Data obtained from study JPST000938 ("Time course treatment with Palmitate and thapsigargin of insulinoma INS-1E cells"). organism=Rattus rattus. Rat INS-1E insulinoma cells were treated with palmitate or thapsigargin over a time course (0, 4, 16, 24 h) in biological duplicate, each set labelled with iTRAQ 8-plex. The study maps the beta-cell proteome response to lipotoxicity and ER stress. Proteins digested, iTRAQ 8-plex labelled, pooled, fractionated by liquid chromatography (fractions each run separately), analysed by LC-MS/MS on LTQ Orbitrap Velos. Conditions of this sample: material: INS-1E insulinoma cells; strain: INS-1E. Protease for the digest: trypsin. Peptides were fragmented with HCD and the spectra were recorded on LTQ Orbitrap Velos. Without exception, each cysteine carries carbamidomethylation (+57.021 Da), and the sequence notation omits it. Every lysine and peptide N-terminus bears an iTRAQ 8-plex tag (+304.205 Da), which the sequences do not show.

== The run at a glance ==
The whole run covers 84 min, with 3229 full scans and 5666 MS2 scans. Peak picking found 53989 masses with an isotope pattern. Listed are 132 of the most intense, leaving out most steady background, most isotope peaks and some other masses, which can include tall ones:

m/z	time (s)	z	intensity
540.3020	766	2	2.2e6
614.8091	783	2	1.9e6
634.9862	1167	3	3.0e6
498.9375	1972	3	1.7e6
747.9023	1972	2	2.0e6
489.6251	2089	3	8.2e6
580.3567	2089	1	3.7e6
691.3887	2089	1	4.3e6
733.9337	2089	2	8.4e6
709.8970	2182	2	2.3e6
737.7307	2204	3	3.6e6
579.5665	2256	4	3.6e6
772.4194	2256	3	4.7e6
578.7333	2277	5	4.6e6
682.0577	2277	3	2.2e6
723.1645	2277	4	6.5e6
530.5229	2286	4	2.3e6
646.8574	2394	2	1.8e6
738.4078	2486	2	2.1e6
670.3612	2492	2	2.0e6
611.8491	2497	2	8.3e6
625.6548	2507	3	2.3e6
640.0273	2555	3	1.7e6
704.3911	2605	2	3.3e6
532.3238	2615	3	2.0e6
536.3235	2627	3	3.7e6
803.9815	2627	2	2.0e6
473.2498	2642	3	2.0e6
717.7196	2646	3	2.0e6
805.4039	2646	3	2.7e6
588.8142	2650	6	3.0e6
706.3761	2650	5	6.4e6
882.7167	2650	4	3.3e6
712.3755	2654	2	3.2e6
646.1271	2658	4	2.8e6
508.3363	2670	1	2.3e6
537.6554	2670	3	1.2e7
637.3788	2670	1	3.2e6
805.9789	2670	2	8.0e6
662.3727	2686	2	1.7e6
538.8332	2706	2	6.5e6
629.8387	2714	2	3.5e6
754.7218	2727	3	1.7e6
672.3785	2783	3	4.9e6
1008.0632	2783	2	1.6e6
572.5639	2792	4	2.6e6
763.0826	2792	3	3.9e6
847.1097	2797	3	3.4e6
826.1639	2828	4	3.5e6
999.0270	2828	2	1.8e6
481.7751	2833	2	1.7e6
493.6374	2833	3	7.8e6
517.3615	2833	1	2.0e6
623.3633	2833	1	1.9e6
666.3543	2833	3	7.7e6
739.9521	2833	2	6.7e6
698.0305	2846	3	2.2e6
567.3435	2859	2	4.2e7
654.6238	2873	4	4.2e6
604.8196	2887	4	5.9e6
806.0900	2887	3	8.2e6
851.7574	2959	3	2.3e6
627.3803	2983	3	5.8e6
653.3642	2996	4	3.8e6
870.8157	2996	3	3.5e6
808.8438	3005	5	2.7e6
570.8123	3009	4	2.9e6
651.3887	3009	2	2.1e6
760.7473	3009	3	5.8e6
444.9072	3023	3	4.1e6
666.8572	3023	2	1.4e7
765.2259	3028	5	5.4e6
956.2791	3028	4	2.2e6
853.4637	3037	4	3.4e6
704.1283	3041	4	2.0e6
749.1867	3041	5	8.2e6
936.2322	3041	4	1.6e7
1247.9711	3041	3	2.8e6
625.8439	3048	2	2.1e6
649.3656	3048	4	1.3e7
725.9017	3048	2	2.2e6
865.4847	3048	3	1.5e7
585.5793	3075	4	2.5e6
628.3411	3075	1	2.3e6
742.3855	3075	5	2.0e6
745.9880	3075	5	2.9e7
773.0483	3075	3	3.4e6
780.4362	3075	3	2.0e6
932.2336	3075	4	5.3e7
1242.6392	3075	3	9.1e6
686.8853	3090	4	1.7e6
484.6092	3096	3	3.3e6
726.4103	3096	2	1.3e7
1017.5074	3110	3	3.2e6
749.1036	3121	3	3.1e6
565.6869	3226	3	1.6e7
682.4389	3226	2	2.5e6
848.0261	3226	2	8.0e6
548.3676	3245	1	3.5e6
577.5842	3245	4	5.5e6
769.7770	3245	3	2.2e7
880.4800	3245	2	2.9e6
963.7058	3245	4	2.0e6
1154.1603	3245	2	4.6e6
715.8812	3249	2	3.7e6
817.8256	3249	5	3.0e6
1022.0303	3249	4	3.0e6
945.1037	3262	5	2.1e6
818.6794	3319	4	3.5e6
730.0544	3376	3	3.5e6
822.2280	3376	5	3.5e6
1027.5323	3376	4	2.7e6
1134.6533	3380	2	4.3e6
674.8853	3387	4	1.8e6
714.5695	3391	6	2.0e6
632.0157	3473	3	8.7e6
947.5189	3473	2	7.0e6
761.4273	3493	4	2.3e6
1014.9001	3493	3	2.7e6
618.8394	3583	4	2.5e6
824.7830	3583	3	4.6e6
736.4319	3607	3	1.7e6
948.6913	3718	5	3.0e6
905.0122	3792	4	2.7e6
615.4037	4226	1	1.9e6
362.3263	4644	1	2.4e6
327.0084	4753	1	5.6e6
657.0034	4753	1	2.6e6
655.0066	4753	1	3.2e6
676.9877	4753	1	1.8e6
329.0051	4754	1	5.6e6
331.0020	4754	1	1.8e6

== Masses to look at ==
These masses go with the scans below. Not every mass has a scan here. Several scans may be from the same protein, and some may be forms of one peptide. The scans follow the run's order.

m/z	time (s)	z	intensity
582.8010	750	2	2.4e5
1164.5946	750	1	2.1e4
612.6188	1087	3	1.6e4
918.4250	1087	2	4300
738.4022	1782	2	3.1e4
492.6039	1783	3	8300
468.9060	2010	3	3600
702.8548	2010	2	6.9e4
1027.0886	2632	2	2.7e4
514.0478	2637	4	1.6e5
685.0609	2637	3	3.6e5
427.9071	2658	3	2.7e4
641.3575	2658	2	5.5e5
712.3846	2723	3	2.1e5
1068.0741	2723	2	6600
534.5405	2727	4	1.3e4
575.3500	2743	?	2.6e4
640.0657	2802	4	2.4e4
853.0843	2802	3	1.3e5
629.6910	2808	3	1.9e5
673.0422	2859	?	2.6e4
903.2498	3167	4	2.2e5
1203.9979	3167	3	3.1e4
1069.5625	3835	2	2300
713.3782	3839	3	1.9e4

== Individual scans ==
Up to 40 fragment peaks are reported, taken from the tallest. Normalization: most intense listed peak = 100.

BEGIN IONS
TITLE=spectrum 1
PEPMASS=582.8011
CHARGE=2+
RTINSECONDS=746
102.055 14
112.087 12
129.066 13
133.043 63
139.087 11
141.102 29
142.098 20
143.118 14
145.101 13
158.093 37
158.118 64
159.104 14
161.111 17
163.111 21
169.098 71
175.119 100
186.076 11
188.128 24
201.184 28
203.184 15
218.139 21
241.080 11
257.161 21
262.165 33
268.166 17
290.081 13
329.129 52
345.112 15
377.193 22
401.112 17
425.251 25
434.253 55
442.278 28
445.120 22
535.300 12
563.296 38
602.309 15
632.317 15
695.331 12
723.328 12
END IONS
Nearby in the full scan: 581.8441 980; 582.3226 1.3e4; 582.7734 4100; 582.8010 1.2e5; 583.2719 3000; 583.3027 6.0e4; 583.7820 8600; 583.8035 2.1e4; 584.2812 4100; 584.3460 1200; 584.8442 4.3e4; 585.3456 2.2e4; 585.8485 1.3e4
Rank 1: EECPAVR
Estimated probability: 0.99
Protein: Protein disulfide-isomerase (P4hb, P04785, Rattus norvegicus)
Fragment matches: y1+ (175.12), y4+ (442.28), y5+ (602.31), b1+ (434.25), b2+ (563.30), b3+ (723.33), y1-NH3+ (158.09), y2-NH3+ (257.16), y4-NH3+ (425.25), a2+ (535.30), a3+ (695.33), int. PAV (268.17), int. CPA (329.13), Imm-E (102.06), Imm-R-NH3 (112.09), Imm-C(cam) (133.04)

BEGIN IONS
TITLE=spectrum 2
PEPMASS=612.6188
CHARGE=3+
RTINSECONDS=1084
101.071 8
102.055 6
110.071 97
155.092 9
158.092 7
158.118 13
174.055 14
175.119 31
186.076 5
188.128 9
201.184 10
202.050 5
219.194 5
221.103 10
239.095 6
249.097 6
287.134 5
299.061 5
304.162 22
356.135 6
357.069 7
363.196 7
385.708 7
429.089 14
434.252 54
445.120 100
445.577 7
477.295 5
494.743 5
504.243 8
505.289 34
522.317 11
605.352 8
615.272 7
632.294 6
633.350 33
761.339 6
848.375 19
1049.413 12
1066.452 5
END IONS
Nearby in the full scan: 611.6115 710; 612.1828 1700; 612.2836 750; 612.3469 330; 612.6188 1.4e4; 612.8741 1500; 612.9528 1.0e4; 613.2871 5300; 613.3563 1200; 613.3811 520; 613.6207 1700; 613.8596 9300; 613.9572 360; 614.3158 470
Rank 1: EAQHW[Dioxidation]SEQAEER
Estimated probability: 0.90
Protein: Golgin subfamily A member 2 (Golga2, Q62839, Rattus norvegicus)
Fragment matches: y1+ (175.12), y2+ (304.16), y4+ (504.24), y5+ (632.29), y6+ (761.34), y7+ (848.38), y8+ (1066.45), b1+ (434.25), b2+ (505.29), b3+ (633.35), b4++ (385.71), b5++ (494.74), y1-NH3+ (158.09), y2-NH3+ (287.13), y5-NH3+ (615.27), y8-NH3+ (1049.41), a2+ (477.30), a3+ (605.35), int. HW[Dioxidation] (356.14), Imm-Q (101.07), Imm-E (102.06), Imm-H (110.07)

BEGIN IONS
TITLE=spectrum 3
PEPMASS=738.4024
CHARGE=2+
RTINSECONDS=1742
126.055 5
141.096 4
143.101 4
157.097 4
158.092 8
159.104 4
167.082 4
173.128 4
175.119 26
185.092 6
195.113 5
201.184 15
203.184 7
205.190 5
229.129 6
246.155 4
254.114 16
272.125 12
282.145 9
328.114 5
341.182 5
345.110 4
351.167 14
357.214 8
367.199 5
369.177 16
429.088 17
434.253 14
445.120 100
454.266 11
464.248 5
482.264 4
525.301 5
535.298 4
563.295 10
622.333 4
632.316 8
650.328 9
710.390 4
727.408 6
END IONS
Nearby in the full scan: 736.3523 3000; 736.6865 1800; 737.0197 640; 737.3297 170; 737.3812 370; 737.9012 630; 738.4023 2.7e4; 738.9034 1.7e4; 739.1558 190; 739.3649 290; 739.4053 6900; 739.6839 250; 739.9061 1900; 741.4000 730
Rank 1: EESVPPSSIAR
Estimated probability: 0.99
Protein: GTP-binding protein 4 (Gtpbp4, Q99P77, Rattus norvegicus)
Fragment matches: y1+ (175.12), y2+ (246.16), y7+ (727.41), b1+ (434.25), b2+ (563.30), b3+ (650.33), y1-NH3+ (158.09), y2-NH3+ (229.13), b3-H2O+ (632.32), a2+ (535.30), a3+ (622.33), int. PSS-H2O (254.11), int. PSS (272.13), int. PPS (282.15), int. PPSS (369.18), int. PPSSI (482.26)

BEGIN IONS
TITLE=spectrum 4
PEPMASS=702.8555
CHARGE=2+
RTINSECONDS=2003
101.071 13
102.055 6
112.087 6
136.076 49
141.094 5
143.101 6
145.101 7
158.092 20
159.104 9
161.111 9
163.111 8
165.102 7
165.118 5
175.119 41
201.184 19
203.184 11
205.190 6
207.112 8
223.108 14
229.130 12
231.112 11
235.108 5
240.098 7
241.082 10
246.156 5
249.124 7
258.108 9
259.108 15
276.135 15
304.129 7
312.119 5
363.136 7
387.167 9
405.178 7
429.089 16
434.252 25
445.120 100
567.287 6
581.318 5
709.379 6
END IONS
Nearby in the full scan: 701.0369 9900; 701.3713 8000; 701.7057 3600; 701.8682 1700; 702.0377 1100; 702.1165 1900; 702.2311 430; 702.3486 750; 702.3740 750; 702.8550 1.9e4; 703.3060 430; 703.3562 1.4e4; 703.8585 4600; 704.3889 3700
Rank 1: EFQEASYAR
Estimated probability: 0.99
Protein: Polyhomeotic homolog 1 (Phc1, A0A8I6AHM8, Rattus norvegicus)
Fragment matches: y1+ (175.12), y2+ (246.16), y5+ (567.29), b1+ (434.25), b2+ (581.32), b3+ (709.38), y1-NH3+ (158.09), y2-NH3+ (229.13), int. FQE-H2O (387.17), int. FQE (405.18), Imm-Q (101.07), Imm-E (102.06), Imm-R-NH3 (112.09), Imm-Y (136.08)

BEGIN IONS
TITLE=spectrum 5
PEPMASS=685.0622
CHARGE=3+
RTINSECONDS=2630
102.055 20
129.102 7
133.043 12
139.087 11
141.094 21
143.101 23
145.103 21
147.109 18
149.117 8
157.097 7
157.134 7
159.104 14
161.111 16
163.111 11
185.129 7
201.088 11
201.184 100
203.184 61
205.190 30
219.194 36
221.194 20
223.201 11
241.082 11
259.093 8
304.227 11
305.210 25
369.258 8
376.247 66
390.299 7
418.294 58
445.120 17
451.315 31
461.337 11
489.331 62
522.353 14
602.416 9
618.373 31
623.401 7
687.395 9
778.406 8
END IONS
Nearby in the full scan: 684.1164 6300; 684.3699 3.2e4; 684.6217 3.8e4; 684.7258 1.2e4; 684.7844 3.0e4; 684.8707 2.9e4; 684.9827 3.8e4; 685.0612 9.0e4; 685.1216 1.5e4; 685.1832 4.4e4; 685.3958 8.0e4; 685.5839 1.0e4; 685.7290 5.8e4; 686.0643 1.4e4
Rank 1: AIIEEGDREIATK
Estimated probability: 0.90
Protein: DnaJ heat shock protein family (Hsp40) member C13 (Dnajc13, A0A8I6AFJ7, Rattus norvegicus)
Fragment matches: y1+ (451.32), y3+ (623.40), b1+ (376.25), b2+ (489.33), b3+ (602.42), a2+ (461.34), Imm-E (102.06), whole tag (305.21)

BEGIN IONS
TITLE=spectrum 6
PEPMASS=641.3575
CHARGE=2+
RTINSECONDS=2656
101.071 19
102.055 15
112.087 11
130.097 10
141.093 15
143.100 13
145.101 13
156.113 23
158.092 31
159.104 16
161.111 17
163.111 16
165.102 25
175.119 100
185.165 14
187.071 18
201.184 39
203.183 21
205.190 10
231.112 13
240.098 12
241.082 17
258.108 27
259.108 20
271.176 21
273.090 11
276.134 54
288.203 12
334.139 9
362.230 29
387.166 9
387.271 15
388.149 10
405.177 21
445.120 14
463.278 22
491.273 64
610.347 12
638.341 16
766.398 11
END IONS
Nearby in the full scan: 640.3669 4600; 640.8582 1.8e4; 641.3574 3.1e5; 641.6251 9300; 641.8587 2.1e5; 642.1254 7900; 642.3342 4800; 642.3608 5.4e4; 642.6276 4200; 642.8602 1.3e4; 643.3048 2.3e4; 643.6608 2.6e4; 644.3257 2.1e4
Rank 1: GEFQEVLR
Estimated probability: 0.99
Protein: Transducin beta-like protein 2 (Tbl2, A6J0E6, Rattus norvegicus)
Fragment matches: y1+ (175.12), y2+ (288.20), y3+ (387.27), b1+ (362.23), b2+ (491.27), b3+ (638.34), b4+ (766.40), y1-NH3+ (158.09), y2-NH3+ (271.18), a2+ (463.28), a3+ (610.35), int. EFQ-H2O (387.17), int. EFQ (405.18), Imm-Q (101.07), Imm-E (102.06), Imm-R-NH3 (112.09)

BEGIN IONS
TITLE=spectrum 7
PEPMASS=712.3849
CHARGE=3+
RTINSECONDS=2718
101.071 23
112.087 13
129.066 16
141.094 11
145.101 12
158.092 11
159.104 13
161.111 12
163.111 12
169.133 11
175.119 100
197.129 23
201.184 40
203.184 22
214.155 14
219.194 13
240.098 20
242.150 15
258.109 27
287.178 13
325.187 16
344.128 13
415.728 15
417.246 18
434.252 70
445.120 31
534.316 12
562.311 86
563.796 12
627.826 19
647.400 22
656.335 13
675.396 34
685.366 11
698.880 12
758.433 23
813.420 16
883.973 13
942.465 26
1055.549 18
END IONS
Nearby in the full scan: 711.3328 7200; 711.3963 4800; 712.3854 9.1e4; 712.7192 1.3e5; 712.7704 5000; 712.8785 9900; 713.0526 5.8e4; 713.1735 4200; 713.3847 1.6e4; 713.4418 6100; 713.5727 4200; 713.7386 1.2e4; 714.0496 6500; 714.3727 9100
Rank 1: EQIM[Oxidation]LQIEQERLER
Estimated probability: 0.99
Protein: MAP7 domain-containing protein 2 (Map7d2, D4A4L4, Rattus norvegicus)
Fragment matches: y1+ (175.12), y3+ (417.25), y4++ (287.18), y6++ (415.73), b1+ (434.25), b2+ (562.31), b3+ (675.40), y1-NH3+ (158.09), y5-NH3+ (685.37), y6-NH3+ (813.42), y7-NH3+ (942.47), y8-NH3+ (1055.55), b4-CH4SO+ (758.43), a2+ (534.32), a3+ (647.40), int. QI-CO (214.16), int. EQ-H2O (240.10), int. QI (242.15), int. EQ (258.11), Imm-Q (101.07), Imm-R-NH3 (112.09)

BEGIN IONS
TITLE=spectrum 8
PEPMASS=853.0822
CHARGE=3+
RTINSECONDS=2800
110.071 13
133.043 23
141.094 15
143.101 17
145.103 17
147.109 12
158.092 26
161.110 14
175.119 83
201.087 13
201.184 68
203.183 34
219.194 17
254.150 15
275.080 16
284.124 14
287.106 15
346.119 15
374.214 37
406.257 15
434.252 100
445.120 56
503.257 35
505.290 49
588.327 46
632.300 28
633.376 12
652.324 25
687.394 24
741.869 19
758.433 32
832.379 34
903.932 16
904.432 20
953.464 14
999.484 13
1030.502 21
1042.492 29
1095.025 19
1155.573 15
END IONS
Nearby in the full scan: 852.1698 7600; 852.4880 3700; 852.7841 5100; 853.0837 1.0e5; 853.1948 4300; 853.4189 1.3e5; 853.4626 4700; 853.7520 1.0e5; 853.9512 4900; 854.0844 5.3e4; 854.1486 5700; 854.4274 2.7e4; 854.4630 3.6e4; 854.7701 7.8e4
Rank 1: EAM[Oxidation]VAFCNAAIARAEEEQAR
Estimated probability: 0.90
Protein: Golgin subfamily A member 2 (Golga2, Q62839, Rattus norvegicus)
Fragment matches: y1+ (175.12), y3+ (374.21), y4+ (503.26), y5+ (632.30), y7+ (832.38), y16++ (903.93), y17++ (953.46), b1+ (434.25), b2+ (505.29), b3+ (652.32), y1-NH3+ (158.09), y9-NH3+ (1042.49), y10-NH3+ (1155.57), b3-CH4SO+ (588.33), b4-CH4SO+ (687.39), b5-CH4SO+ (758.43), a1+ (406.26), int. AE (201.09), int. CN (275.08), int. CNA (346.12), Imm-C(cam) (133.04), y16++ 13C (904.43)

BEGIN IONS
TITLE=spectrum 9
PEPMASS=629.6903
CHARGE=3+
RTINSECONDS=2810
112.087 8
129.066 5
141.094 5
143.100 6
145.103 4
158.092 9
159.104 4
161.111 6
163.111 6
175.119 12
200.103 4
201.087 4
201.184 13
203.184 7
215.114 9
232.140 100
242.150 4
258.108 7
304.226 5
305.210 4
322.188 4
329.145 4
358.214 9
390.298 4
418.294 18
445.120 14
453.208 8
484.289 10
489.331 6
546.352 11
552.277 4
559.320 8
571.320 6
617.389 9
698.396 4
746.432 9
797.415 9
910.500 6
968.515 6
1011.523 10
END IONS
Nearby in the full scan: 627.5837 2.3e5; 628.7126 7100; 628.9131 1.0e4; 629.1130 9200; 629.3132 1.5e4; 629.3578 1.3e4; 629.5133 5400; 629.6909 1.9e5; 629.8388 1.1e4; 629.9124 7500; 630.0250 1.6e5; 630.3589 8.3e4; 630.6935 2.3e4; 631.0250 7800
Rank 1: LAGAELPTDRVIDGR
Estimated probability: 0.99
Protein: Steryl-sulfatase (Sts, P15589, Rattus norvegicus)
Fragment matches: y1+ (175.12), y2+ (232.14), y5+ (559.32), y6++ (358.21), y10++ (571.32), b1+ (418.29), b2+ (489.33), b3+ (546.35), b4+ (617.39), b5+ (746.43), y1-NH3+ (158.09), y2-NH3+ (215.11), y6-NH3+ (698.40), y9-NH3+ (1011.52), a1+ (390.30), int. AG (129.07), int. AGA (200.10), int. AE (201.09), int. GAE (258.11), int. AGAE (329.15), int. DRVI (484.29), Imm-R-NH3 (112.09), whole tag (305.21)

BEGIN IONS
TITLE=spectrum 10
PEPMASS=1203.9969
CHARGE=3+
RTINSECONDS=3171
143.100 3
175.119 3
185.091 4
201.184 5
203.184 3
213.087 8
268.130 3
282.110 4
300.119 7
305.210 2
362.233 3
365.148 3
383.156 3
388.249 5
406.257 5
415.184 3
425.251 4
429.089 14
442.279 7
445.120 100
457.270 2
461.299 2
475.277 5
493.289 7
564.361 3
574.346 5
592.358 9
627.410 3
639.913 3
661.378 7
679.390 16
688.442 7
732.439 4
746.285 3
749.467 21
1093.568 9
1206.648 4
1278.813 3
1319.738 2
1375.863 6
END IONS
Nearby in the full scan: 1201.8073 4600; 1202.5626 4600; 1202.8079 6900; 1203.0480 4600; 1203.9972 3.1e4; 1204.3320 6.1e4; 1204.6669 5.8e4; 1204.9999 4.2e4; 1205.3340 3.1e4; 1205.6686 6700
Rank 1: TSVSPSTELLPDSTSEEVAPPKPPLPGIR
Estimated probability: 0.90
Protein: CRK SH3-binding GNRP (Rapgef1, F1M8L9, Rattus norvegicus)
Fragment matches: y1+ (175.12), y4+ (442.28), y7+ (749.47), y9+ (1278.81), y9++ (639.91), y10+ (1375.86), y10++ (688.44), b1+ (406.26), b2+ (493.29), b3+ (592.36), b4+ (679.39), b8+ (1093.57), b9+ (1206.65), b10+ (1319.74), y4-NH3+ (425.25), y7-NH3+ (732.44), b2-H2O+ (475.28), b3-H2O+ (574.35), b4-H2O+ (661.38), a3+ (564.36), int. SP (185.09), int. PD (213.09), int. PDS-H2O (282.11), int. PDS (300.12), int. PSTE (415.18), int. TELL (457.27), int. PPK (627.41), whole tag (305.21)

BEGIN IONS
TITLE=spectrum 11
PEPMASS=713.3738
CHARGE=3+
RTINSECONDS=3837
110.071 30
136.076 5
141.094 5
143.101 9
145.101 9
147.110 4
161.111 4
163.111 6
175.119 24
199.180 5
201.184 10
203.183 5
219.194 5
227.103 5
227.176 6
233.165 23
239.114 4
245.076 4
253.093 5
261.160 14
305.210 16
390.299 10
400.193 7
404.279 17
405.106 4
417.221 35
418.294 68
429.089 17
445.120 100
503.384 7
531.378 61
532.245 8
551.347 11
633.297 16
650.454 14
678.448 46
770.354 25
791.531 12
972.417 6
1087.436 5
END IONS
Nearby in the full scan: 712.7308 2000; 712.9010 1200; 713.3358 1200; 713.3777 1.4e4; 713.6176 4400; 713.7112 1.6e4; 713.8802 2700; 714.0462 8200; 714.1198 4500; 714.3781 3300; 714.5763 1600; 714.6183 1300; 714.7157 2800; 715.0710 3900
Rank 1: ILFIFIDSDHTDNQR
Estimated probability: 0.99
Protein: Protein disulfide-isomerase (P4hb, P04785, Rattus norvegicus)
Fragment matches: y1+ (175.12), y3+ (417.22), y4+ (532.25), y5+ (633.30), y6+ (770.35), y8+ (972.42), y9+ (1087.44), b1+ (418.29), b2+ (531.38), b3+ (678.45), b4+ (791.53), y3-NH3+ (400.19), a1+ (390.30), a2+ (503.38), a3+ (650.45), int. LF-CO (233.17), int. HT (239.11), int. DH (253.09), int. LF (261.16), Imm-H (110.07), whole tag (305.21)

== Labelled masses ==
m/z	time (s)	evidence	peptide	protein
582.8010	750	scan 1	EECPAVR	P4hb
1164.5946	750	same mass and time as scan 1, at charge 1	EECPAVR	P4hb
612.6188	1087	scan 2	EAQHW[Dioxidation]SEQAEER	Golga2
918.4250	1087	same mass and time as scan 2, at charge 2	EAQHW[Dioxidation]SEQAEER	Golga2
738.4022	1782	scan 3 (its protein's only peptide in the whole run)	EESVPPSSIAR	Gtpbp4 (rests on one peptide)
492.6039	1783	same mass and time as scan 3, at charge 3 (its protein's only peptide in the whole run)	EESVPPSSIAR	Gtpbp4 (rests on one peptide)
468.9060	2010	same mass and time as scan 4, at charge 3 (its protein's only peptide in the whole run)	EFQEASYAR	Phc1 (rests on one peptide)
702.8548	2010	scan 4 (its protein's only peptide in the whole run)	EFQEASYAR	Phc1 (rests on one peptide)
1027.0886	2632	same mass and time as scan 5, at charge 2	AIIEEGDREIATK	Dnajc13
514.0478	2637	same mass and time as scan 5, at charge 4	AIIEEGDREIATK	Dnajc13
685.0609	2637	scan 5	AIIEEGDREIATK	Dnajc13
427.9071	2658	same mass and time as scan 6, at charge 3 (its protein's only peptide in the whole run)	GEFQEVLR	Tbl2 (rests on one peptide)
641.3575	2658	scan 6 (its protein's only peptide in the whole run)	GEFQEVLR	Tbl2 (rests on one peptide)
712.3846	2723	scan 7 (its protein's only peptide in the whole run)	EQIM[Oxidation]LQIEQERLER	Map7d2 (rests on one peptide)
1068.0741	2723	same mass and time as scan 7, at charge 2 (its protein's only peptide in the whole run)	EQIM[Oxidation]LQIEQERLER	Map7d2 (rests on one peptide)
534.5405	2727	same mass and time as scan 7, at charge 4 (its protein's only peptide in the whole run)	EQIM[Oxidation]LQIEQERLER	Map7d2 (rests on one peptide)
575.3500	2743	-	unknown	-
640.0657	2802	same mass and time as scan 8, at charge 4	EAM[Oxidation]VAFCNAAIARAEEEQAR	Golga2
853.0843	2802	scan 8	EAM[Oxidation]VAFCNAAIARAEEEQAR	Golga2
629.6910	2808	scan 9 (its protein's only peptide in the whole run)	LAGAELPTDRVIDGR	Sts (rests on one peptide)
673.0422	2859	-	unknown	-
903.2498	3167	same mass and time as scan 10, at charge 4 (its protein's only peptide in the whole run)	TSVSPSTELLPDSTSEEVAPPKPPLPGIR	Rapgef1 (rests on one peptide)
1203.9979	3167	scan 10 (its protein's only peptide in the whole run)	TSVSPSTELLPDSTSEEVAPPKPPLPGIR	Rapgef1 (rests on one peptide)
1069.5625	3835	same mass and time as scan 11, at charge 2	ILFIFIDSDHTDNQR	P4hb
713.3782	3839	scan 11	ILFIFIDSDHTDNQR	P4hb

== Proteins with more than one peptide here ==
- Scans 1 and 11: 2 peptides of Protein disulfide-isomerase (P4hb, P04785, Rattus norvegicus). These scans cover residues 288-302 and 312-318 of its 509 residues.
- Scans 2 and 8: 2 peptides of Golgin subfamily A member 2 (Golga2, Q62839, Rattus norvegicus). These scans cover residues 510-521 and 730-749 of its 998 residues.